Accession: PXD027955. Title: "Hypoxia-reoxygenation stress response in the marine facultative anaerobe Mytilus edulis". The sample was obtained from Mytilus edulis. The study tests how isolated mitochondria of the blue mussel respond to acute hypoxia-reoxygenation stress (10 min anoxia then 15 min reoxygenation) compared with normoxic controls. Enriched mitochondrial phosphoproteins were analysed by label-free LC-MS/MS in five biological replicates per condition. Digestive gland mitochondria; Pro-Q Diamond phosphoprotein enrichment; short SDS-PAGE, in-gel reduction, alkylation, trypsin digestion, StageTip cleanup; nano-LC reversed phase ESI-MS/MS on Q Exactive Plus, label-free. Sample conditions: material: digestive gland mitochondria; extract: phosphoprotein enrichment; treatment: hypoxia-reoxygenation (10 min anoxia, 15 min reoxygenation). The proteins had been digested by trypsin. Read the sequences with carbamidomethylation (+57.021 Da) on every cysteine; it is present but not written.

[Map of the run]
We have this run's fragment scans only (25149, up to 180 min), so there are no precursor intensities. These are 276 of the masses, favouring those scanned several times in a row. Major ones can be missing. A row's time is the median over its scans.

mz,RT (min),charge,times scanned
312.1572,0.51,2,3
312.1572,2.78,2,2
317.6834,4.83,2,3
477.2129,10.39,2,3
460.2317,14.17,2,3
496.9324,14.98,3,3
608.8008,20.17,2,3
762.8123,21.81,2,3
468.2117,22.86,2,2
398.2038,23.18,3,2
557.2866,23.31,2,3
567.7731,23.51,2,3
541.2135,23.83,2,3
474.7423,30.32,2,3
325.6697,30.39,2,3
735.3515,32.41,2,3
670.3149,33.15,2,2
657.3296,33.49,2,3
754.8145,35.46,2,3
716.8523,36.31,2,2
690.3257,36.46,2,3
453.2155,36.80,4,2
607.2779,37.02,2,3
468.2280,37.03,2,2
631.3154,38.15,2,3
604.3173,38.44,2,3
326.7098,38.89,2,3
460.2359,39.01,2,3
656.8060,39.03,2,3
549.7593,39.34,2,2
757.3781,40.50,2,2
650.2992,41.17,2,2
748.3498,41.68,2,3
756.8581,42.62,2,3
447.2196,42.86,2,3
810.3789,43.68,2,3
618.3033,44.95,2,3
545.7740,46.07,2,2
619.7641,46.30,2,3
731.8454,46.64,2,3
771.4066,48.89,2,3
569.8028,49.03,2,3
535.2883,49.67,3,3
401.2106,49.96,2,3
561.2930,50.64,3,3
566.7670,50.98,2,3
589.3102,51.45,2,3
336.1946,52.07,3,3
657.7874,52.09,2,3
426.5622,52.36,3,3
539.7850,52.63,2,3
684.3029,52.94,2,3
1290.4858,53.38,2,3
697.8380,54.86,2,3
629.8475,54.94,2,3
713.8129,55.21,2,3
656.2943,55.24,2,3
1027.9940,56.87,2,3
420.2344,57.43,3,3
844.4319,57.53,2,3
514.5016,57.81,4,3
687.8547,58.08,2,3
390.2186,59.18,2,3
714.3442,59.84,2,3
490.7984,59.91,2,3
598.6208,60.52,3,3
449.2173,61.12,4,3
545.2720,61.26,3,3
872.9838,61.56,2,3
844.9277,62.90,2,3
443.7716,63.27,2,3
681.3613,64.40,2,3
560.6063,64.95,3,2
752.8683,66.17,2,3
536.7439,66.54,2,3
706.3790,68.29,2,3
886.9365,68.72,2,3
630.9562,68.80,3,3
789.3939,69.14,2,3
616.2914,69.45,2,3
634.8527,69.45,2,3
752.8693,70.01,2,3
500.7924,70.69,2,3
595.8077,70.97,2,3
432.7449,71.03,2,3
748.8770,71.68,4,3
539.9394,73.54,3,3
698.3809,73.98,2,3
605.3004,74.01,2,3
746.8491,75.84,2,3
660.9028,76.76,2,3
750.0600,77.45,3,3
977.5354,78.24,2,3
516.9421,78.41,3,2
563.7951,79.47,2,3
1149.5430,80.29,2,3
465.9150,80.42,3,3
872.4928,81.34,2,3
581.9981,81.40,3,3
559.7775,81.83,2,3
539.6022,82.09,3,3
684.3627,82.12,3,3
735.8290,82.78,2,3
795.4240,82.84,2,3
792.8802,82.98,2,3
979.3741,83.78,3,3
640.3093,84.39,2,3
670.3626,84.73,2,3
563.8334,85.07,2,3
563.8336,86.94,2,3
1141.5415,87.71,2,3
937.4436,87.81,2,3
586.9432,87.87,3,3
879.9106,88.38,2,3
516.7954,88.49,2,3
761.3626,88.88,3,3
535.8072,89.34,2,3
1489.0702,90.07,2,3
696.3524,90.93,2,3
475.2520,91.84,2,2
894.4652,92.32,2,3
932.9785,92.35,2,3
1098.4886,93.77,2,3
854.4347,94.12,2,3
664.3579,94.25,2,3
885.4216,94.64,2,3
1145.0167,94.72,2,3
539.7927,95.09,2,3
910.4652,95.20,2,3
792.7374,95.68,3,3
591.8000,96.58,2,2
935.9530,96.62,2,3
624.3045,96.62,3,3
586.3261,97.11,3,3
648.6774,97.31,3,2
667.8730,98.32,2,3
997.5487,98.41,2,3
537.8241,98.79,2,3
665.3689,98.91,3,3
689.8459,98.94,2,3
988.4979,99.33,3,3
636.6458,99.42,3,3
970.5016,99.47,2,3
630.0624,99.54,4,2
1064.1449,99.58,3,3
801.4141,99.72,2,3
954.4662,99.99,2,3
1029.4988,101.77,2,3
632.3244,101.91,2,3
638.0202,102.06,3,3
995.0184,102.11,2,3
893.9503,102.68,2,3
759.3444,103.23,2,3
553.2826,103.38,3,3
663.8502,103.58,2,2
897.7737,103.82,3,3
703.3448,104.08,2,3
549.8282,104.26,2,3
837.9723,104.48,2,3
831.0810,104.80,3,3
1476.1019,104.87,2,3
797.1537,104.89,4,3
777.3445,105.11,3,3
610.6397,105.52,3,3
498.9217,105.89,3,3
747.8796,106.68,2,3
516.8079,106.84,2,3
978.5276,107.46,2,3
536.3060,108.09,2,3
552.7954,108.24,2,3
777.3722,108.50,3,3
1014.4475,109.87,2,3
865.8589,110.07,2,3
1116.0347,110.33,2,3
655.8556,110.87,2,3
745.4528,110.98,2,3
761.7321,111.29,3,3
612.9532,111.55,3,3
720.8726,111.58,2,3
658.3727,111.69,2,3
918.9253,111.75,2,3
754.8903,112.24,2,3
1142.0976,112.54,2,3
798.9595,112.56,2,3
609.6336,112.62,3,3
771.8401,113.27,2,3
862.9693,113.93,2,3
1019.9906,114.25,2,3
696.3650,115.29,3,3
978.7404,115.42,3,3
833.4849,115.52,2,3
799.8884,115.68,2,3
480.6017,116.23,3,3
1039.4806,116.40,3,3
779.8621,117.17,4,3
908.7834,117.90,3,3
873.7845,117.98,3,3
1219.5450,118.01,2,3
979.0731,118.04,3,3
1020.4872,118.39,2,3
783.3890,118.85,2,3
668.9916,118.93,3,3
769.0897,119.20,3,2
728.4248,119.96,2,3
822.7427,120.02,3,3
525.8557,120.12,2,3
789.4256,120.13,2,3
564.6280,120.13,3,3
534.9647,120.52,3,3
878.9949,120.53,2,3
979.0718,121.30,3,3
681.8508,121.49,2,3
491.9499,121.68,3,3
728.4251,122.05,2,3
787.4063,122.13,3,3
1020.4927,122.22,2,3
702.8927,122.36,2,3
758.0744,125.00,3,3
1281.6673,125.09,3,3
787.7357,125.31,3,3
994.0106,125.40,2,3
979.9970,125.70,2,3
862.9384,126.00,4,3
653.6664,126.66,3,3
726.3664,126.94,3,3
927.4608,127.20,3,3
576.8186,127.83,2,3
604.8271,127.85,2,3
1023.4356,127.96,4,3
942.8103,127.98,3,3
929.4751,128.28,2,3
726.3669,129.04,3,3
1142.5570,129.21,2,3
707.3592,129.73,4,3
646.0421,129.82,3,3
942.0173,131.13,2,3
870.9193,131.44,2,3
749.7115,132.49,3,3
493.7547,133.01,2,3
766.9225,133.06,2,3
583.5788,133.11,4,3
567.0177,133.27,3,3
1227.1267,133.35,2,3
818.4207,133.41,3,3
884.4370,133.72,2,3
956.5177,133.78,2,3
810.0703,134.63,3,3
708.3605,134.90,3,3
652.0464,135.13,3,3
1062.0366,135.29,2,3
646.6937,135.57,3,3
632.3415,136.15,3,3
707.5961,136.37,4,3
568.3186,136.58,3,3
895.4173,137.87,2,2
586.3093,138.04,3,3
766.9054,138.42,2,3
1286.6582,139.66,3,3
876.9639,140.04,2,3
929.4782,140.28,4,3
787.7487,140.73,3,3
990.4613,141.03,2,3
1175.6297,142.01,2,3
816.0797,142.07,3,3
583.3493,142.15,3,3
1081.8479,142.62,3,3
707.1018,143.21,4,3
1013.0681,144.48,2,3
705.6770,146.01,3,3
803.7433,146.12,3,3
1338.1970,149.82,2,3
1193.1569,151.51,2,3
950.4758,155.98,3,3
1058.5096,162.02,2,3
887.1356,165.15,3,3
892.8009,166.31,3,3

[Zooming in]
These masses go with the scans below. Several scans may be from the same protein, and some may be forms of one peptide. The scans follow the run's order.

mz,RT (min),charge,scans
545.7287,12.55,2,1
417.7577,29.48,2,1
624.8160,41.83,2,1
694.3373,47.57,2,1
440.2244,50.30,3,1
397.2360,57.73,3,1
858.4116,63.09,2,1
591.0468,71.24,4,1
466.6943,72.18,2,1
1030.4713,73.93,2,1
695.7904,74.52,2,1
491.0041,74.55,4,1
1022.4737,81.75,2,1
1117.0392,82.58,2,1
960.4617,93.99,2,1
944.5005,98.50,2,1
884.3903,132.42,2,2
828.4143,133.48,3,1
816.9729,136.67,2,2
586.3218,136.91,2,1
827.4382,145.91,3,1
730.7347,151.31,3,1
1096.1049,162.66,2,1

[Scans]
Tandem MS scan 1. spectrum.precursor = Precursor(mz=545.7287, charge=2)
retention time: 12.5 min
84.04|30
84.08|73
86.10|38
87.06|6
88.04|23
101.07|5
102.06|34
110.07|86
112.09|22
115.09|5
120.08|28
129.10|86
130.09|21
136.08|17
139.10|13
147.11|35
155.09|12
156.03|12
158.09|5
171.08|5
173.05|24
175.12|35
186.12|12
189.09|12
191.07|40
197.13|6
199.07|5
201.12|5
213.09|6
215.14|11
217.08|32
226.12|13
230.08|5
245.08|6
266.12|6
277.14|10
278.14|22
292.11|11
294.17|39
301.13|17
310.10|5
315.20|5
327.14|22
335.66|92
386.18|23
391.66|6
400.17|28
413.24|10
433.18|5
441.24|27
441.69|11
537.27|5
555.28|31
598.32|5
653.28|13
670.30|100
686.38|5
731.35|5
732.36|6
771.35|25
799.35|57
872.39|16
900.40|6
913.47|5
Peak labels:
| m/z | ion |
|---|---|
| 191.07 | y2 |
| 292.11 | y3 |
| 294.17 | b2 |
| 441.24 | b3 |
| 555.28 | b4 |
| 278.14 | b4²⁺ |
| 670.30 | b5 |
| 335.66 | b5²⁺ |
| 799.35 | b6 |
| 400.17 | b6²⁺ |
| 900.40 | b7 |
| 173.05 | y2-H2O |
| 277.14 | b2-NH3 |
| 537.27 | b4-H2O |
| 653.28 | b5-NH3 |
| 327.14 | b5-NH3²⁺ |
| 391.66 | b6-NH3²⁺ |
| 441.69 | b7-H2O²⁺ |
| 413.24 | a3 |
| 771.35 | a6 |
| 189.09 | internal TD-CO |
| 199.07 | internal TD-H2O |
| 217.08 | internal TD |
| 230.08 | internal ND |
| 245.08 | internal DE |
| 84.04 | E-H2O immonium |
| 87.06 | N immonium |
| 88.04 | D immonium |
| 102.06 | E immonium |
| 110.07 | H immonium |
| 112.09 | R-NH3 immonium |
| 120.08 | F immonium |
Candidate peptides:
- RHFNDETDG, 99%

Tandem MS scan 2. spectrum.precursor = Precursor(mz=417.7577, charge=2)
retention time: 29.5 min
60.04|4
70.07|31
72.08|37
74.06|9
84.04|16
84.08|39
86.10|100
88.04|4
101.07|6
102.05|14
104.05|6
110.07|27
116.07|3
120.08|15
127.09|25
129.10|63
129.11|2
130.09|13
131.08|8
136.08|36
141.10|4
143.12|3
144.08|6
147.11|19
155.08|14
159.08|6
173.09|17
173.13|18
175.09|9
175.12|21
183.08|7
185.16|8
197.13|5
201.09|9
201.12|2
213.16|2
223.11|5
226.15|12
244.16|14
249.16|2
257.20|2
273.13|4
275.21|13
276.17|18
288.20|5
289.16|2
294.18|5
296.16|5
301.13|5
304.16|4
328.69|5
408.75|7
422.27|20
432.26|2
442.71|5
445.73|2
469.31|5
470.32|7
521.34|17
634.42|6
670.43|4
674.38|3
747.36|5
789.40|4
Peak labels:
| m/z | ion |
|---|---|
| 147.11 | y1 |
| 275.21 | y2 |
| 422.27 | y3 |
| 521.34 | y4 |
| 634.42 | y5 |
| 201.09 | b2 |
| 129.10 | y1-H2O |
| 130.09 | y1-NH3 |
| 257.20 | y2-H2O |
| 183.08 | b2-H2O |
| 296.16 | b3-H2O |
| 102.05 | a1 |
| 173.09 | a2 |
| 408.75 | parent-H2O²⁺ |
| 72.08 | V immonium |
| 84.04 | E-H2O immonium |
| 84.08 | K-NH3 immonium |
| 86.10 | L/I immonium |
| 120.08 | F immonium |
Candidate peptides:
- EALVFKK, 99%

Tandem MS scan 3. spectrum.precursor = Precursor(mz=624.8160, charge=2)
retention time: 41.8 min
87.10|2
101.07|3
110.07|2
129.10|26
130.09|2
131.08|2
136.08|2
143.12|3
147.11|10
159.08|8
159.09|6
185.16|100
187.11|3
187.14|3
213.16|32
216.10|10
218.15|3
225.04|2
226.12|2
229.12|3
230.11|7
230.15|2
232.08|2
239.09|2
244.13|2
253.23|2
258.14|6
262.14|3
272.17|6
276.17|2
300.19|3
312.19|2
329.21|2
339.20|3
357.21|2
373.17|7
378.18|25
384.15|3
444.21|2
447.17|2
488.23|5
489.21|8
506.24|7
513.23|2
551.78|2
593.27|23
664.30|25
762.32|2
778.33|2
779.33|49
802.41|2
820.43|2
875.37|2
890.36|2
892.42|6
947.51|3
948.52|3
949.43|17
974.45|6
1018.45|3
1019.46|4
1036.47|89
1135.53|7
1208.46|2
Peak labels:
| m/z | ion |
|---|---|
| 147.11 | y1 |
| 218.15 | y2 |
| 378.18 | y3 |
| 506.24 | y4 |
| 593.27 | y5 |
| 664.30 | y6 |
| 779.33 | y7 |
| 892.42 | y8 |
| 949.43 | y9 |
| 1036.47 | y10 |
| 1135.53 | y11 |
| 213.16 | b2 |
| 300.19 | b3 |
| 357.21 | b4 |
| 129.10 | y1-H2O |
| 130.09 | y1-NH3 |
| 488.23 | y4-H2O |
| 489.21 | y4-NH3 |
| 762.32 | y7-NH3 |
| 1018.45 | y10-H2O |
| 339.20 | b4-H2O |
| 185.16 | a2 |
| 329.21 | a4 |
| 131.08 | internal AS-CO |
| 159.08 | internal AS |
| 187.11 | internal VS |
| 216.10 | internal SQ |
| 226.12 | internal VSG-H2O |
| 229.12 | internal ID |
| 232.08 | internal CA |
| 244.13 | internal VSG |
| 258.14 | internal SGI |
| 373.17 | internal SGID |
| 101.07 | Q immonium |
| 1019.46 | y10-H2O isotope |
Candidate peptides:
- IVSGIDASQCAK, 99%

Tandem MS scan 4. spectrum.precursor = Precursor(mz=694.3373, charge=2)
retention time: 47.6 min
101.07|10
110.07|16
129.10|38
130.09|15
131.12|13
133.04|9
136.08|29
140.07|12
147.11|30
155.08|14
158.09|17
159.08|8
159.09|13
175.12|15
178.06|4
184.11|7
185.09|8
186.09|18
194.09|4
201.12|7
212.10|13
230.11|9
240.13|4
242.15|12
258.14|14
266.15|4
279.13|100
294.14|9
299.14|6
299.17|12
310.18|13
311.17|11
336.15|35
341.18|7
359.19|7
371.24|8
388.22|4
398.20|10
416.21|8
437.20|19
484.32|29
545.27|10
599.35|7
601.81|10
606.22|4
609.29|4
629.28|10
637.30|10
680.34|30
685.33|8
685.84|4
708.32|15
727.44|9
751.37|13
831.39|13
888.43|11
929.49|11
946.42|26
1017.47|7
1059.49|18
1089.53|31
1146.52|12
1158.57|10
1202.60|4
Peak labels:
| m/z | ion |
|---|---|
| 147.11 | y1 |
| 831.39 | y7 |
| 946.42 | y8 |
| 1059.49 | y9 |
| 1158.57 | y10 |
| 230.11 | b2 |
| 129.10 | y1-H2O |
| 130.09 | y1-NH3 |
| 212.10 | b2-H2O |
| 311.17 | b3-H2O |
| 101.07 | a1 |
| 685.33 | parent-H2O²⁺ |
Candidate peptides:
- QTVLDDNNNNLK, 90%

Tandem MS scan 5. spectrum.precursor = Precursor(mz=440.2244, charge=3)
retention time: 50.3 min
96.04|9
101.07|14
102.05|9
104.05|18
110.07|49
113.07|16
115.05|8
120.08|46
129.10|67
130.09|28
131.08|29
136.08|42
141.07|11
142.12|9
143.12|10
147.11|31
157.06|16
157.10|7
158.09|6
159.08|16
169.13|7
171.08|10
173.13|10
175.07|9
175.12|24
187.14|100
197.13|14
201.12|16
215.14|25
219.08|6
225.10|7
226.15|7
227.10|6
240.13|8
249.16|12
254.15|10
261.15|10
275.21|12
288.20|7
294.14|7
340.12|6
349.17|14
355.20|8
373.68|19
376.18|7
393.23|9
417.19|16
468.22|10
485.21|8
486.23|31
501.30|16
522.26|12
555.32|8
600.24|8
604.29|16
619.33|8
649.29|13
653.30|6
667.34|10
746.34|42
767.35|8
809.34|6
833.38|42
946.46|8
Peak labels:
| m/z | ion |
|---|---|
| 147.11 | y1 |
| 349.17 | y3 |
| 486.23 | y4 |
| 649.29 | y5 |
| 746.34 | y6 |
| 373.68 | y6²⁺ |
| 833.38 | y7 |
| 417.19 | y7²⁺ |
| 946.46 | y8 |
| 159.08 | b2 |
| 129.10 | y1-H2O |
| 130.09 | y1-NH3 |
| 468.22 | y4-H2O |
| 141.07 | b2-H2O |
| 254.15 | b3-H2O |
| 355.20 | b4-H2O |
| 131.08 | a2 |
| 340.12 | internal HSD |
| 485.21 | internal SPYH |
| 600.24 | internal PYHSD |
| 110.07 | H immonium |
| 136.08 | Y immonium |
Candidate peptides:
- GTLTLSPYHSDK, 99%

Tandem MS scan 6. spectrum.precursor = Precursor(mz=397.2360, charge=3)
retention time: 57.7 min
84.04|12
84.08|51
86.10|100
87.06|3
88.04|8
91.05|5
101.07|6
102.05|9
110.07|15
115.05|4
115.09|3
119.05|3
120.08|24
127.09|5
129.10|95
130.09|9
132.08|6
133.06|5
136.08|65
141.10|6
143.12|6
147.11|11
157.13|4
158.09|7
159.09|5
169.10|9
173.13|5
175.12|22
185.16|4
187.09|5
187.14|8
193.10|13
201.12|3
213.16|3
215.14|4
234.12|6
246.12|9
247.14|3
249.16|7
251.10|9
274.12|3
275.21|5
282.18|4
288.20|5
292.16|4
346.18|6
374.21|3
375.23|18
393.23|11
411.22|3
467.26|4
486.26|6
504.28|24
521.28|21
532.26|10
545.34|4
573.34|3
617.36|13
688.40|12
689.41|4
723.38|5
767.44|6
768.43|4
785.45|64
Peak labels:
| m/z | ion |
|---|---|
| 175.12 | y1 |
| 288.20 | y2 |
| 375.23 | y3 |
| 504.28 | y4 |
| 617.36 | y5 |
| 688.40 | y6 |
| 785.45 | y7 |
| 393.23 | y7²⁺ |
| 573.34 | b5 |
| 158.09 | y1-NH3 |
| 486.26 | y4-H2O |
| 767.44 | y7-H2O |
| 249.16 | a2 |
| 545.34 | a5 |
| 141.10 | internal PA-CO |
| 169.10 | internal PA |
| 173.13 | internal SL-CO |
| 201.12 | internal SL |
| 282.18 | internal PAL |
| 292.16 | internal YK |
| 411.22 | internal PALE |
| 84.04 | E-H2O immonium |
| 84.08 | K-NH3 immonium |
| 86.10 | L/I immonium |
| 102.05 | E immonium |
| 136.08 | Y immonium |
Candidate peptides:
- LYKPALESLR, 99%

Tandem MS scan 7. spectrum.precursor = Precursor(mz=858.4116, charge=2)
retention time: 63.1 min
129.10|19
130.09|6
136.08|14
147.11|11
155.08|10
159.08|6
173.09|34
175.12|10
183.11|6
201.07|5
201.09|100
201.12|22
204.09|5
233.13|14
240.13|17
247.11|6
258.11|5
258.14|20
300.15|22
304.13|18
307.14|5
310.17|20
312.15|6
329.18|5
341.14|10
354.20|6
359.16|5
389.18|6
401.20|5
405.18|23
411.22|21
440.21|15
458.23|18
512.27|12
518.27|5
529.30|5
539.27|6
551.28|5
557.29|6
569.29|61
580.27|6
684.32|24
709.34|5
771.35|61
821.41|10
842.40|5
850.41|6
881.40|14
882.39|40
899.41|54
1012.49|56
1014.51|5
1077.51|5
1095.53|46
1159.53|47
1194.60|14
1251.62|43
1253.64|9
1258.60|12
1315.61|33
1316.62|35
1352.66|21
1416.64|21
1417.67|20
Peak labels:
| m/z | ion |
|---|---|
| 147.11 | y1 |
| 310.17 | y2 |
| 411.22 | y3 |
| 512.27 | y4 |
| 569.29 | y5 |
| 684.32 | y6 |
| 771.35 | y7 |
| 899.41 | y8 |
| 1012.49 | y9 |
| 1159.53 | y10 |
| 580.27 | y10²⁺ |
| 1258.60 | y11 |
| 1315.61 | y12 |
| 201.09 | b2 |
| 300.15 | b3 |
| 401.20 | b4 |
| 458.23 | b5 |
| 557.29 | b6 |
| 129.10 | y1-H2O |
| 130.09 | y1-NH3 |
| 551.28 | y5-H2O |
| 881.40 | y8-H2O |
| 882.39 | y8-NH3 |
| 1095.53 | y10-CH4SO |
| 1194.60 | y11-CH4SO |
| 1251.62 | y12-CH4SO |
| 1352.66 | y13-CH4SO |
| 440.21 | b5-H2O |
| 173.09 | a2 |
| 529.30 | a6 |
| 159.08 | internal TG |
| 183.11 | internal VT-H2O |
| 201.12 | internal VT |
| 240.13 | internal VTG-H2O |
| 247.11 | internal VM[Oxidation] |
| 258.14 | internal VTG |
| 304.13 | internal GVM[Oxidation] |
| 329.18 | internal IQS |
| 389.18 | internal M[Oxidation]IQ |
| 405.18 | internal TGVM[Oxidation] |
| 136.08 | Y immonium |
| 1316.62 | y12 isotope |
Candidate peptides:
- AEVTGVM[Oxidation]IQSDGTTYK, 99%

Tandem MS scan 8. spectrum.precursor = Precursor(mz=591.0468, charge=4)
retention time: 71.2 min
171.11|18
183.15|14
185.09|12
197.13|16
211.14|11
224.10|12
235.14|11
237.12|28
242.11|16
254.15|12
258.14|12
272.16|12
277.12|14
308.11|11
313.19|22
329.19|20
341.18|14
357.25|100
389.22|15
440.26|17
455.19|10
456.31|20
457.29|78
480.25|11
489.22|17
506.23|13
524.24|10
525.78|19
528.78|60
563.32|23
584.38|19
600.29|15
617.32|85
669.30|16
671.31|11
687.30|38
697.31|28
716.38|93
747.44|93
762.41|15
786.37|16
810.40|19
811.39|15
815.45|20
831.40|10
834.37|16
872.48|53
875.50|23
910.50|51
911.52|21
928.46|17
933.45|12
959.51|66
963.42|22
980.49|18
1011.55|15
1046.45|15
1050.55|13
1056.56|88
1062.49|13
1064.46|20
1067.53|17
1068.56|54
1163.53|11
Peak labels:
| m/z | ion |
|---|---|
| 457.29 | y4 |
| 617.32 | y5 |
| 716.38 | y6 |
| 815.45 | y7 |
| 872.48 | y8 |
| 959.51 | y9 |
| 480.25 | y9²⁺ |
| 1056.56 | y10 |
| 528.78 | y10²⁺ |
| 928.46 | b9 |
| 440.26 | y4-NH3 |
| 600.29 | y5-NH3 |
| 224.10 | internal PSG-H2O |
| 242.11 | internal PSG |
| 341.18 | internal PSGV |
Candidate peptides:
- AAVYADHTVFETPSGVVCPGRK, 90%
Looks chimeric with: LGTYYQVPIK, 2+, precursor 591.33. Ions: b2 171.11, b3 272.16, y3 357.25, y4 456.31, y5 584.38, y6 747.44, y7 910.50, y8 1011.55

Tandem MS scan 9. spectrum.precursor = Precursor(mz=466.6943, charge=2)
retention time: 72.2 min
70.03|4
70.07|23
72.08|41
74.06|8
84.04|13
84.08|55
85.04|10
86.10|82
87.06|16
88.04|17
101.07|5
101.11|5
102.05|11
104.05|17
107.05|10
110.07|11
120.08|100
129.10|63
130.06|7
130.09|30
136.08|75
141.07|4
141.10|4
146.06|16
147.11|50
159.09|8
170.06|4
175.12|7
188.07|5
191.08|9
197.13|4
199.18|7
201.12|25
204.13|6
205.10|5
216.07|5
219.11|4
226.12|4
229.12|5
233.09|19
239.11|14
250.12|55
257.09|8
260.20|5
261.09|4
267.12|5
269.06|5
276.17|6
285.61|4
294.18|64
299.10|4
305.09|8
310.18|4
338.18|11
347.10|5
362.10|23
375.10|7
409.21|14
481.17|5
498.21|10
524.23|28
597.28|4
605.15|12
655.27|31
Peak labels:
| m/z | ion |
|---|---|
| 147.11 | y1 |
| 294.18 | y2 |
| 409.21 | y3 |
| 524.23 | y4 |
| 655.27 | y5 |
| 129.10 | y1-H2O |
| 130.09 | y1-NH3 |
| 276.17 | y2-H2O |
| 261.09 | b2-NH3 |
| 87.06 | a1 |
| 250.12 | a2 |
| 362.10 | internal MDD |
| 84.08 | K-NH3 immonium |
| 88.04 | D immonium |
| 101.11 | K immonium |
| 104.05 | M immonium |
| 120.08 | F immonium |
| 136.08 | Y immonium |
Candidate peptides:
- NYMDDFK, 99%

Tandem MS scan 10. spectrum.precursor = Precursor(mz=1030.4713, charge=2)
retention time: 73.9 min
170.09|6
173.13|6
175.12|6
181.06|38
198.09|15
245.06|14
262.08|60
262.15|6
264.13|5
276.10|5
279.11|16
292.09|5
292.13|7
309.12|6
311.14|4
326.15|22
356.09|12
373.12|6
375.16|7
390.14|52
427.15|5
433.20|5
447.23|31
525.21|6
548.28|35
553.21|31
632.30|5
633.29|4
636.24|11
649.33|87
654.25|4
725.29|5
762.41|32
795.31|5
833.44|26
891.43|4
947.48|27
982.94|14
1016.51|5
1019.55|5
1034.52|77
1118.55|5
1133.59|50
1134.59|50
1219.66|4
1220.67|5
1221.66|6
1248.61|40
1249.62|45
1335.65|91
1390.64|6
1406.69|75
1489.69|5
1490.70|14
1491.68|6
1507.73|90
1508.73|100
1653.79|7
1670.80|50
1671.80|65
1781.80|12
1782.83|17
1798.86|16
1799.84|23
Peak labels:
| m/z | ion |
|---|---|
| 175.12 | y1 |
| 262.15 | y2 |
| 447.23 | y4 |
| 548.28 | y5 |
| 649.33 | y6 |
| 762.41 | y7 |
| 833.44 | y8 |
| 947.48 | y9 |
| 1034.52 | y10 |
| 1133.59 | y11 |
| 1248.61 | y12 |
| 1335.65 | y13 |
| 1406.69 | y14 |
| 1507.73 | y15 |
| 1670.80 | y16 |
| 1798.86 | y17 |
| 262.08 | b2 |
| 390.14 | b3 |
| 553.21 | b4 |
| 654.25 | b5 |
| 725.29 | b6 |
| 632.30 | y6-NH3 |
| 1016.51 | y10-H2O |
| 1490.70 | y15-NH3 |
| 1653.79 | y16-NH3 |
| 198.09 | b2-CH4SO |
| 245.06 | b2-NH3 |
| 326.15 | b3-CH4SO |
| 373.12 | b3-NH3 |
| 636.24 | b5-H2O |
| 795.31 | b7-NH3 |
| 525.21 | a4 |
| 264.13 | internal QY-CO |
| 276.10 | internal M[Oxidation]Q |
| 292.13 | internal QY |
| 1134.59 | y11 isotope |
| 1249.62 | y12 isotope |
| 1508.73 | y15 isotope |
| 1671.80 | y16 isotope |
Candidate peptides:
- NM[Oxidation]QYTASDVSNAITTGQSR, 99%

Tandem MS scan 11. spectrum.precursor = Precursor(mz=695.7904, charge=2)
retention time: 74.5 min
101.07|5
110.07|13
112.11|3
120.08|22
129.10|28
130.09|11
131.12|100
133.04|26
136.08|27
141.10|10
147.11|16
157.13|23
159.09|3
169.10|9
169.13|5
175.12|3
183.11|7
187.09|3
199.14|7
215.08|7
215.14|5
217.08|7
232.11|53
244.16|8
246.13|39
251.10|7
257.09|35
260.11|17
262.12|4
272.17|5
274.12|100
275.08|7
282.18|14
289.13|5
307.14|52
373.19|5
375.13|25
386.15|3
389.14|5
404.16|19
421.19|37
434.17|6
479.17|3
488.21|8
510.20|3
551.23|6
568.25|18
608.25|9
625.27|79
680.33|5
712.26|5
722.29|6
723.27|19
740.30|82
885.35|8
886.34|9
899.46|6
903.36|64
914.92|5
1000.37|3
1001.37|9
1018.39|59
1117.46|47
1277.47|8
Peak labels:
| m/z | ion |
|---|---|
| 147.11 | y1 |
| 307.14 | y2 |
| 421.19 | y3 |
| 568.25 | y4 |
| 625.27 | y5 |
| 740.30 | y6 |
| 903.36 | y7 |
| 1018.39 | y8 |
| 1117.46 | y9 |
| 274.12 | b2 |
| 373.19 | b3 |
| 488.21 | b4 |
| 129.10 | y1-H2O |
| 130.09 | y1-NH3 |
| 289.13 | y2-H2O |
| 404.16 | y3-NH3 |
| 551.23 | y4-NH3 |
| 608.25 | y5-NH3 |
| 723.27 | y6-NH3 |
| 886.34 | y7-NH3 |
| 1000.37 | y8-H2O |
| 1001.37 | y8-NH3 |
| 246.13 | a2 |
| 232.11 | internal CV-CO |
| 260.11 | internal CV |
| 262.12 | internal FN |
| 275.08 | internal NC |
| 375.13 | internal CVD |
| 434.17 | internal N[Deamidated]GFN |
| 479.17 | internal GFNC |
| 120.08 | F immonium |
| 133.04 | C(cam) immonium |
| 136.08 | Y immonium |
Candidate peptides:
- LCVDYN[Deamidated]GFNCK, 99%

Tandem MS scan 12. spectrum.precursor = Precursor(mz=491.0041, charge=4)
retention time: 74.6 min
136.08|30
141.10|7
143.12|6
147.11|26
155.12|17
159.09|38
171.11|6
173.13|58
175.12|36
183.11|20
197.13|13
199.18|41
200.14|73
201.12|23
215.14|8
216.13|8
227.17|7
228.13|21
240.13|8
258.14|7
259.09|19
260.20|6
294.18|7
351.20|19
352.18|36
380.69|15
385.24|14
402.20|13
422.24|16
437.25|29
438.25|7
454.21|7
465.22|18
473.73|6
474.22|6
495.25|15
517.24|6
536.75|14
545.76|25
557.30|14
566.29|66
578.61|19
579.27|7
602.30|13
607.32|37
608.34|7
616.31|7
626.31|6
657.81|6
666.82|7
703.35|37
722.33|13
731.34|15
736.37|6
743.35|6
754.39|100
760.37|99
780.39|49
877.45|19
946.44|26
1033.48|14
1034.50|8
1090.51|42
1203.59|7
Peak labels:
| m/z | ion |
|---|---|
| 175.12 | y1 |
| 437.25 | y3 |
| 566.29 | y4 |
| 703.35 | y5 |
| 352.18 | y5²⁺ |
| 760.37 | y6 |
| 380.69 | y6²⁺ |
| 946.44 | y7 |
| 473.73 | y7²⁺ |
| 1033.48 | y8 |
| 517.24 | y8²⁺ |
| 1090.51 | y9 |
| 545.76 | y9²⁺ |
| 1203.59 | y10 |
| 602.30 | y10²⁺ |
| 666.82 | y11²⁺ |
| 731.34 | y12²⁺ |
| 578.61 | y15³⁺ |
| 616.31 | y16³⁺ |
| 227.17 | b2 |
| 743.35 | y6-NH3 |
| 465.22 | y7-NH3²⁺ |
| 536.75 | y9-H2O²⁺ |
| 657.81 | y11-H2O²⁺ |
| 722.33 | y12-H2O²⁺ |
| 199.18 | a2 |
| 143.12 | internal LG-CO |
| 171.11 | internal LG |
| 216.13 | internal SK |
| 240.13 | internal KE-H2O |
| 258.14 | internal KE |
| 259.09 | internal EE |
| 402.20 | internal GSKE |
| 136.08 | Y immonium |
| 159.09 | W immonium |
Candidate peptides:
- ILGSKEEIGSWGHEYVR isolated at M+1, 99%

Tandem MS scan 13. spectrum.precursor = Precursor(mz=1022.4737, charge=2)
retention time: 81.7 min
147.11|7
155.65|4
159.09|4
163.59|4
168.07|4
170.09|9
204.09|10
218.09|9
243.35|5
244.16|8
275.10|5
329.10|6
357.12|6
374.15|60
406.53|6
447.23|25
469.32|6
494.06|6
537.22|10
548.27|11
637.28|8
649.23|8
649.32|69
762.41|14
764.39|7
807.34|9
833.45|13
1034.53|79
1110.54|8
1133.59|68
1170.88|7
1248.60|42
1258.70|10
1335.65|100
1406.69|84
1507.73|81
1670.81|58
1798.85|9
Compared with scan 10, the neutral mass is about 16.00 Da lighter. Shared peaks include scan 10's y10, y11, y12, y13, y14, y15, y16 and y17. Moved by the same mass: that scan's b3 to 374.15, b4 to 537.22.
Peak labels:
| m/z | ion |
|---|---|
| 447.23 | y4 |
| 548.27 | y5 |
| 649.32 | y6 |
| 762.41 | y7 |
| 833.45 | y8 |
| 1034.53 | y10 |
| 1133.59 | y11 |
| 1248.60 | y12 |
| 1335.65 | y13 |
| 1406.69 | y14 |
| 1507.73 | y15 |
| 1670.81 | y16 |
| 1798.85 | y17 |
| 374.15 | b3 |
| 537.22 | b4 |
| 357.12 | b3-NH3 |
| 218.09 | a2 |
Candidate peptides:
- NMQYTASDVSNAITTGQSR, 99%

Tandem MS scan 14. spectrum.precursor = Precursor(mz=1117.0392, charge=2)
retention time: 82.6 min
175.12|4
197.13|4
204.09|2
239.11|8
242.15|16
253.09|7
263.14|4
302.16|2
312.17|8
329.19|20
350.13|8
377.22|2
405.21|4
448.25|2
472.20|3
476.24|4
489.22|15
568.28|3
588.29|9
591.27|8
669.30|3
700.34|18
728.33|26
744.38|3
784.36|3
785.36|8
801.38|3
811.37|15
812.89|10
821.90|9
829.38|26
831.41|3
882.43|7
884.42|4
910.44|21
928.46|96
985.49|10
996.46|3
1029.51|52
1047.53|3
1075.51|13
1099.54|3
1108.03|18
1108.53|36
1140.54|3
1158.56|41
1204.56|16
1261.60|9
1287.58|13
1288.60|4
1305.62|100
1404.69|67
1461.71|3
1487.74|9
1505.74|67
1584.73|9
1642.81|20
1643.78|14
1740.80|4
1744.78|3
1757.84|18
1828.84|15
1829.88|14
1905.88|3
Against scan 8, this peptide measures about 128.09 Da lighter. The peaks in common include that scan's b9. Moved by the same mass: that scan's y4 to 329.19 (y3 here), y5 to 489.22 (y4 here), y6 to 588.29 (y5 here), y8 to 744.38 (y7 here), y9 to 831.41 (y8 here).
Peak labels:
| m/z | ion |
|---|---|
| 175.12 | y1 |
| 329.19 | y3 |
| 489.22 | y4 |
| 588.29 | y5 |
| 744.38 | y7 |
| 831.41 | y8 |
| 1029.51 | y10 |
| 1158.56 | y11 |
| 1404.69 | y13 |
| 1505.74 | y14 |
| 1642.81 | y15 |
| 821.90 | y15²⁺ |
| 1757.84 | y16 |
| 1828.84 | y17 |
| 996.46 | y18²⁺ |
| 242.15 | b3 |
| 405.21 | b4 |
| 476.24 | b5 |
| 591.27 | b6 |
| 728.33 | b7 |
| 829.38 | b8 |
| 928.46 | b9 |
| 1075.51 | b10 |
| 1204.56 | b11 |
| 1305.62 | b12 |
| 312.17 | y3-NH3 |
| 472.20 | y4-NH3 |
| 1140.54 | y11-H2O |
| 1288.60 | y12-NH3 |
| 1487.74 | y14-H2O |
| 812.89 | y15-H2O²⁺ |
| 1740.80 | y16-NH3 |
| 811.37 | b8-H2O |
| 910.44 | b9-H2O |
| 1287.58 | b12-H2O |
| 377.22 | a4 |
| 448.25 | a5 |
| 700.34 | a7 |
| 1047.53 | a10 |
| 1108.03 | parent-H2O²⁺ |
| 1108.53 | parent-NH3²⁺ |
| 239.11 | internal HT |
| 253.09 | internal DH |
| 263.14 | internal VY |
| 350.13 | internal YAD |
Candidate peptides:
- AAVYADHTVFETPSGVVCPGR, 99%

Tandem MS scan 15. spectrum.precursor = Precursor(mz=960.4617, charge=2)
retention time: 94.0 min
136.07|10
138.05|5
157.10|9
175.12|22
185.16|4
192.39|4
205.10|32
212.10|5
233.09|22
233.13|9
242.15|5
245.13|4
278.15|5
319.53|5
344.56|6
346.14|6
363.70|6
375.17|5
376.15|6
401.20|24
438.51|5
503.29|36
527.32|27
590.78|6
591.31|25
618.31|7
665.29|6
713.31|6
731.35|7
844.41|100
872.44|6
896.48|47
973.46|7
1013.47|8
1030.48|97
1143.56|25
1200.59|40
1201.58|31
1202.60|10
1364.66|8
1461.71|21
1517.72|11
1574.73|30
Peak labels:
| m/z | ion |
|---|---|
| 175.12 | y1 |
| 503.29 | y4 |
| 844.41 | y7 |
| 973.46 | y8 |
| 1030.48 | y9 |
| 1143.56 | y10 |
| 1200.59 | y11 |
| 1517.72 | y14 |
| 1574.73 | y15 |
| 233.09 | b2 |
| 872.44 | b9-H2O |
| 205.10 | a2 |
| 212.10 | internal GGP |
| 245.13 | internal MI |
| 375.17 | internal GGPY |
| 136.07 | Y immonium |
Candidate peptides:
- TMIGGPYGLGEPEDQSLR, 99%

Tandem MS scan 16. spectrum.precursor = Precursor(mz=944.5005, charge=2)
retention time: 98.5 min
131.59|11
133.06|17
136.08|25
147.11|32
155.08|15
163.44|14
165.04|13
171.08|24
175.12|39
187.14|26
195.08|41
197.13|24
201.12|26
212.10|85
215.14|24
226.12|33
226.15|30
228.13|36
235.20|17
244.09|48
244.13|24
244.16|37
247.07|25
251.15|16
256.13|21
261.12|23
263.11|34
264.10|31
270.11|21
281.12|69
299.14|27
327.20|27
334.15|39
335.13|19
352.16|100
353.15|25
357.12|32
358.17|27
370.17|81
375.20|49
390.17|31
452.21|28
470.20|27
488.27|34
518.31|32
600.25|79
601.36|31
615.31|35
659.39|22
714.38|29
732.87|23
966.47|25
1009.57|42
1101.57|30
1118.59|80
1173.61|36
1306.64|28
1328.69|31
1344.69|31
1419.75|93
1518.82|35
Peak labels:
| m/z | ion |
|---|---|
| 147.11 | y1 |
| 375.20 | y3 |
| 488.27 | y4 |
| 601.36 | y5 |
| 1118.59 | y9 |
| 1419.75 | y12 |
| 1518.82 | y13 |
| 212.10 | b2 |
| 299.14 | b3 |
| 370.17 | b4 |
| 244.13 | y2-NH3 |
| 358.17 | y3-NH3 |
| 195.08 | b2-NH3 |
| 281.12 | b3-H2O |
| 352.16 | b4-H2O |
| 353.15 | b4-NH3 |
| 452.21 | b5-NH3 |
| 187.14 | internal TL-CO |
| 197.13 | internal TL-H2O |
| 215.14 | internal TL |
| 228.13 | internal LN |
| 256.13 | internal PSA |
Candidate peptides:
- NPSAVSTLNQFQLLNNK, 99%

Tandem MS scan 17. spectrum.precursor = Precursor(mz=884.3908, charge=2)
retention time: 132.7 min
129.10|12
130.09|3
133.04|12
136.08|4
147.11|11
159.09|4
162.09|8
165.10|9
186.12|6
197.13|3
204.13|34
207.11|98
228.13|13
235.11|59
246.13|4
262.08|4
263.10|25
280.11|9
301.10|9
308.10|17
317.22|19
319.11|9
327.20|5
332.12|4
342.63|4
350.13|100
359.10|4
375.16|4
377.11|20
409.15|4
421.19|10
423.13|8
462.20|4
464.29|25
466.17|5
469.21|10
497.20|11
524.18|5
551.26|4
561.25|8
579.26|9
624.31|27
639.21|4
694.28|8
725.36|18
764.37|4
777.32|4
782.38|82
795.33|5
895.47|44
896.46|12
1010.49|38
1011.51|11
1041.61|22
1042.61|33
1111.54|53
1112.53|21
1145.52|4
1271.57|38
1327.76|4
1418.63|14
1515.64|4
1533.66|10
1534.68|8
Peak labels:
| m/z | ion |
|---|---|
| 147.11 | y1 |
| 204.13 | y2 |
| 317.22 | y3 |
| 464.29 | y4 |
| 624.31 | y5 |
| 725.36 | y6 |
| 782.38 | y7 |
| 895.47 | y8 |
| 1010.49 | y9 |
| 1111.54 | y10 |
| 1271.57 | y11 |
| 1418.63 | y12 |
| 1533.66 | y13 |
| 235.11 | b2 |
| 350.13 | b3 |
| 497.20 | b4 |
| 129.10 | y1-H2O |
| 130.09 | y1-NH3 |
| 186.12 | y2-H2O |
| 764.37 | y7-H2O |
| 1515.64 | y13-H2O |
| 332.12 | b3-H2O |
| 207.11 | a2 |
| 469.21 | a4 |
| 262.08 | internal CT |
| 263.10 | internal FD |
| 280.11 | internal FC-CO |
| 301.10 | internal GTC-H2O |
| 308.10 | internal FC |
| 319.11 | internal GTC |
| 359.10 | internal CTD-H2O |
| 377.11 | internal CTD |
| 409.15 | internal FCT |
| 421.19 | internal CFL |
| 423.13 | internal DFC |
| 466.17 | internal GTCF |
| 524.18 | internal DFCT |
| 133.04 | C(cam) immonium |
Candidate peptides:
- SFDFCTDIGTCFLGK, 99%

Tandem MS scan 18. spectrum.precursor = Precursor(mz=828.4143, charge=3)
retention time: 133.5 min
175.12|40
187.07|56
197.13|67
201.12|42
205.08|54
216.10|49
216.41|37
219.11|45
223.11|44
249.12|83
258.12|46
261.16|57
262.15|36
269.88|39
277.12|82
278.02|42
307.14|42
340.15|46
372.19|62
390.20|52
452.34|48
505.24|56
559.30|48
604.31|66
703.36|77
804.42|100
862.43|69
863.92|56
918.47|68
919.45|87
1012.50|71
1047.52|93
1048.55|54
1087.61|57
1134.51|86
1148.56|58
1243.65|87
Peak labels:
| m/z | ion |
|---|---|
| 175.12 | y1 |
| 505.24 | y4 |
| 604.31 | y5 |
| 703.36 | y6 |
| 804.42 | y7 |
| 919.45 | y8 |
| 1243.65 | y11 |
| 918.47 | y16²⁺ |
| 277.12 | b2 |
| 390.20 | b3 |
| 372.19 | b3-H2O |
| 1134.51 | b9-H2O |
| 249.12 | a2 |
| 197.13 | internal PV |
| 201.12 | internal TV |
| 216.10 | internal TN |
| 258.12 | internal AW |
| 261.16 | internal FL |
Candidate peptides:
- EFLAWLYNDSPVKDTVVTNDR isolated at M+1, 50%
- EFIAWLYNDSPVKDTVVTNDR isolated at M+1, 50%
Mass alone cannot separate the I and L versions.

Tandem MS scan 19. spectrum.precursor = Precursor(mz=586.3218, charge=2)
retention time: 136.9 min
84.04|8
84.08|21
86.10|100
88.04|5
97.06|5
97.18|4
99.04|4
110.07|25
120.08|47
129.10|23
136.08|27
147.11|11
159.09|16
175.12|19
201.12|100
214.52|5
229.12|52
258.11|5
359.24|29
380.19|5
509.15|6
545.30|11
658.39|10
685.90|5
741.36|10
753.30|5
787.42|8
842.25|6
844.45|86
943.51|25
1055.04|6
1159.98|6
Peak labels:
| m/z | ion |
|---|---|
| 175.12 | y1 |
| 359.24 | y3 |
| 545.30 | y5 |
| 658.39 | y6 |
| 787.42 | y7 |
| 844.45 | y8 |
| 943.51 | y9 |
| 229.12 | b2 |
| 88.04 | a1 |
| 201.12 | a2 |
| 258.11 | internal ADA |
| 84.04 | E-H2O immonium |
| 86.10 | L/I immonium |
Candidate peptides:
- DLVGELADAIR, 99%

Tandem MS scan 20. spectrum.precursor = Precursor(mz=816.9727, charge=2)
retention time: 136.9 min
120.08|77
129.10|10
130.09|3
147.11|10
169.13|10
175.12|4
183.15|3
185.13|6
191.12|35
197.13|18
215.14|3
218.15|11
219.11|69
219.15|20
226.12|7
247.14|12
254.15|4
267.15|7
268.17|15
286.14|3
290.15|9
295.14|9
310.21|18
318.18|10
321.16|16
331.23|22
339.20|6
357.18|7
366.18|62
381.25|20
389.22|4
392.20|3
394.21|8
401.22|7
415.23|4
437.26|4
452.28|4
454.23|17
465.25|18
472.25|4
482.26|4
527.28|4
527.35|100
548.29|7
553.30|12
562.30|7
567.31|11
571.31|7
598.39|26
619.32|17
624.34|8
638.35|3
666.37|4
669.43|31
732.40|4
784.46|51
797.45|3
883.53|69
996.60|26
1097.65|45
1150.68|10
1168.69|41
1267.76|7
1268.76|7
Peak labels:
| m/z | ion |
|---|---|
| 147.11 | y1 |
| 218.15 | y2 |
| 331.23 | y3 |
| 527.35 | y5 |
| 598.39 | y6 |
| 669.43 | y7 |
| 784.46 | y8 |
| 883.53 | y9 |
| 996.60 | y10 |
| 1097.65 | y11 |
| 1168.69 | y12 |
| 1267.76 | y13 |
| 219.11 | b2 |
| 366.18 | b3 |
| 465.25 | b4 |
| 129.10 | y1-H2O |
| 130.09 | y1-NH3 |
| 1150.68 | y12-H2O |
| 619.32 | b6-H2O |
| 732.40 | b7-H2O |
| 191.12 | a2 |
| 169.13 | internal PV-CO |
| 185.13 | internal LA |
| 197.13 | internal PV |
| 215.14 | internal TL |
| 219.15 | internal FV-CO |
| 247.14 | internal FV |
| 267.15 | internal FF-CO |
| 268.17 | internal APV |
| 286.14 | internal VDA |
| 295.14 | internal FF |
| 310.21 | internal PVL |
| 318.18 | internal FVA |
| 339.20 | internal AAPV |
| 357.18 | internal VDAA |
| 381.25 | internal APVL |
| 394.21 | internal FFV |
| 120.08 | F immonium |
| 1268.76 | y13 isotope |
Candidate peptides:
- AFFVATLVDAAPVLAK, 99%

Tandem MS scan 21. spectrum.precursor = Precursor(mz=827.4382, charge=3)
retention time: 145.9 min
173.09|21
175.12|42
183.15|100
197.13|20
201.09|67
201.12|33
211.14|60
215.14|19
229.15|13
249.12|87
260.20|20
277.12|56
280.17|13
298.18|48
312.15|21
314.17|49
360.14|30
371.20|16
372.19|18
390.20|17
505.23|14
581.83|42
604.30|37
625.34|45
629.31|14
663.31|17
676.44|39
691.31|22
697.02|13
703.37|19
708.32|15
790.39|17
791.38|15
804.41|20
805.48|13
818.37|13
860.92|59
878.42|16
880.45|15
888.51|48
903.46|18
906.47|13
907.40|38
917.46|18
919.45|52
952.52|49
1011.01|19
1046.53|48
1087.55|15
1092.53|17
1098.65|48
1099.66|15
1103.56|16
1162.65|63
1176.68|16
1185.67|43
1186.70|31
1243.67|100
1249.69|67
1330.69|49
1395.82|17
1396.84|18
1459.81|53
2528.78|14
Peak labels:
| m/z | ion |
|---|---|
| 260.20 | y2 |
| 676.44 | y6 |
| 805.48 | y7 |
| 952.52 | y8 |
| 1162.65 | y10 |
| 581.83 | y10²⁺ |
| 1249.69 | y11 |
| 625.34 | y11²⁺ |
| 1459.81 | y13 |
| 201.09 | b2 |
| 314.17 | b3 |
| 907.40 | b8 |
| 888.51 | y8-CH4SO |
| 1098.65 | y10-CH4SO |
| 1395.82 | y13-CH4SO |
| 173.09 | a2 |
| 280.17 | internal PIS-H2O |
| 298.18 | internal PIS |
| 360.14 | internal TEE |
| 691.31 | internal PIM[Oxidation]EGF |
Candidate peptides:
- AELATEEYLPISPIM[Oxidation]EGFVILK isolated at M+1, 90%

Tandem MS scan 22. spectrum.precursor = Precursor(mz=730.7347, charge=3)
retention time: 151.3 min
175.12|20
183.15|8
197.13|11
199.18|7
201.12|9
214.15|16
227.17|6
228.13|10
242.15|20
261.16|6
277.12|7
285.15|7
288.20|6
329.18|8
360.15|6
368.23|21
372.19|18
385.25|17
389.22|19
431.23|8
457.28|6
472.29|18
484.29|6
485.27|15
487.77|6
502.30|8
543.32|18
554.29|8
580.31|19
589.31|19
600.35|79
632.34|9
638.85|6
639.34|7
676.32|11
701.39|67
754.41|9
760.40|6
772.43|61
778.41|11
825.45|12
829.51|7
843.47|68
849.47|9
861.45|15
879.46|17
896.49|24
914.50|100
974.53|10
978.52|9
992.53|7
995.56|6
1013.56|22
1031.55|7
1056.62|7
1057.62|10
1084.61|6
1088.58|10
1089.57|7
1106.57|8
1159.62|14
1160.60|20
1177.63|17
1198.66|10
Peak labels:
| m/z | ion |
|---|---|
| 175.12 | y1 |
| 288.20 | y2 |
| 385.25 | y3 |
| 472.29 | y4 |
| 543.32 | y5 |
| 600.35 | y6 |
| 701.39 | y7 |
| 772.43 | y8 |
| 843.47 | y9 |
| 914.50 | y10 |
| 1013.56 | y11 |
| 1084.61 | y12 |
| 1198.66 | y13 |
| 242.15 | b2 |
| 389.22 | b3 |
| 502.30 | b4 |
| 778.41 | b6 |
| 879.46 | b7 |
| 992.53 | b8 |
| 1106.57 | b9 |
| 1177.63 | b10 |
| 368.23 | y3-NH3 |
| 228.13 | y4-NH3²⁺ |
| 754.41 | y8-H2O |
| 825.45 | y9-H2O |
| 896.49 | y10-H2O |
| 995.56 | y11-H2O |
| 372.19 | b3-NH3 |
| 484.29 | b4-H2O |
| 485.27 | b4-NH3 |
| 632.34 | b5-NH3 |
| 760.40 | b6-H2O |
| 861.45 | b7-H2O |
| 974.53 | b8-H2O |
| 1088.58 | b9-H2O |
| 1089.57 | b9-NH3 |
| 1159.62 | b10-H2O |
| 1160.60 | b10-NH3 |
| 214.15 | a2 |
| 261.16 | internal LF |
| 277.12 | internal FE |
| 285.15 | internal NAV |
| 329.18 | internal TLN |
Candidate peptides:
- QLFLFETLNAVAAATGASPLR, 99%

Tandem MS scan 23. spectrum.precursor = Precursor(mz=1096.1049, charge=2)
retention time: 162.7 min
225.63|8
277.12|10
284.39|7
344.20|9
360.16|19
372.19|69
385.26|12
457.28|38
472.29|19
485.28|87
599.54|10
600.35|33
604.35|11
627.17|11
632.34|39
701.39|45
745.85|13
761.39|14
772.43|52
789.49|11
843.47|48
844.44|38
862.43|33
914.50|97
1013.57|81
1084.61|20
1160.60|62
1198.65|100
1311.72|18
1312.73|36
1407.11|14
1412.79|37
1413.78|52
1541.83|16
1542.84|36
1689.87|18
Peak labels:
| m/z | ion |
|---|---|
| 385.26 | y3 |
| 472.29 | y4 |
| 600.35 | y6 |
| 701.39 | y7 |
| 772.43 | y8 |
| 843.47 | y9 |
| 914.50 | y10 |
| 1013.57 | y11 |
| 1084.61 | y12 |
| 1198.65 | y13 |
| 1412.79 | y15 |
| 1541.83 | y16 |
| 372.19 | b3-NH3 |
| 485.28 | b4-NH3 |
| 632.34 | b5-NH3 |
| 761.39 | b6-NH3 |
| 862.43 | b7-NH3 |
| 1160.60 | b10-NH3 |
| 277.12 | internal FE |
| 1542.84 | y16 isotope |
Candidate peptides:
- QLFLFETLNAVAAATGASPLR isolated at M+1, 98%

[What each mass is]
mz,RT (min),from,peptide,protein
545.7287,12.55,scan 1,RHFNDETDG,Apple domain-containing protein (A0A8S3UQX7)
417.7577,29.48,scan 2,EALVFKK,COX assembly mitochondrial protein (A0A8S3PNI6)
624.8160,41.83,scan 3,IVSGIDASQCAK,Apple domain-containing protein (A0A8S3UQX7)
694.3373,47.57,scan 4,QTVLDDNNNNLK,Flavin-containing monooxygenase (A0A8S3UDA5)
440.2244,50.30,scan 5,GTLTLSPYHSDK,26S proteasome non-ATPase regulatory subunit 2 (A0A8S3T0I4)
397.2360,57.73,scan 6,LYKPALESLR,26S proteasome non-ATPase regulatory subunit 2 (A0A8S3T0I4)
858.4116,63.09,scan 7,AEVTGVM[Oxidation]IQSDGTTYK,Apple domain-containing protein (A0A8S3UQX7)
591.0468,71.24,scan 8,AAVYADHTVFETPSGVVCPGRK,Apple domain-containing protein (A0A8S3UQX7)
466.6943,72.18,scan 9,NYMDDFK,Apple domain-containing protein (A0A8S3UQX7)
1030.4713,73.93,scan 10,NM[Oxidation]QYTASDVSNAITTGQSR,Apple domain-containing protein (A0A8S3UQX7)
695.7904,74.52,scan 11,LCVDYN[Deamidated]GFNCK,Apple domain-containing protein (A0A8S3UQX7)
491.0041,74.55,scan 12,ILGSKEEIGSWGHEYVR isolated at M+1,26S proteasome non-ATPase regulatory subunit 2 (A0A8S3T0I4)
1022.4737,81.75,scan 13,NMQYTASDVSNAITTGQSR,Apple domain-containing protein (A0A8S3UQX7)
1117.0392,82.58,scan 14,AAVYADHTVFETPSGVVCPGR,Apple domain-containing protein (A0A8S3UQX7)
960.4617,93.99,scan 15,TMIGGPYGLGEPEDQSLR,COX assembly mitochondrial protein (A0A8S3PNI6)
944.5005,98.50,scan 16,NPSAVSTLNQFQLLNNK,Apple domain-containing protein (A0A8S3UQX7)
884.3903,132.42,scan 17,SFDFCTDIGTCFLGK,Apple domain-containing protein (A0A8S3UQX7)
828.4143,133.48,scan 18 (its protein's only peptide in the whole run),EFLAWLYNDSPVKDTVVTNDR isolated at M+1 (I or L uncertain),alpha-L-fucosidase (A0A8S3UQZ2) (rests on one peptide)
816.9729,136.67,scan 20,AFFVATLVDAAPVLAK,Apple domain-containing protein (A0A8S3UQX7)
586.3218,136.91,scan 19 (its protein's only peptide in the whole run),DLVGELADAIR,alpha-L-fucosidase (A0A8S3UQZ2) (rests on one peptide)
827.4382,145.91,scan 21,AELATEEYLPISPIM[Oxidation]EGFVILK isolated at M+1,26S proteasome non-ATPase regulatory subunit 2 (A0A8S3T0I4)
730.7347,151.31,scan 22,QLFLFETLNAVAAATGASPLR,Apple domain-containing protein (A0A8S3UQX7)
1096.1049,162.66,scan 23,QLFLFETLNAVAAATGASPLR isolated at M+1,Apple domain-containing protein (A0A8S3UQX7)

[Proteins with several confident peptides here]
- Scans 1, 3, 7, 8, 9, 10, 11, 13, 14, 16, 17, 20, 22 and 23: 12 peptides of Apple domain-containing protein (MEDL_58046, A0A8S3UQX7). These scans cover residues 34-49, 61-82, 323-343, 356-371, 483-518, 619-644, 667-673, 687-698 and 815-823 of its 823 residues.
- Scans 2 and 15: 2 peptides of COX assembly mitochondrial protein (MEDL_696, A0A8S3PNI6). These scans cover residues 28-45 and 91-97 of its 165 residues.
- Scans 5, 6, 12 and 21: 4 peptides of 26S proteasome non-ATPase regulatory subunit 2 (MEDL_37370, A0A8S3T0I4). These scans cover residues 54-63, 128-144, 783-794 and 889-910 of its 917 residues.
- Scans 18 and 19: 2 peptides of alpha-L-fucosidase (MEDL_59977, A0A8S3UQZ2). These scans cover residues 146-156 and 228-248 of its 456 residues.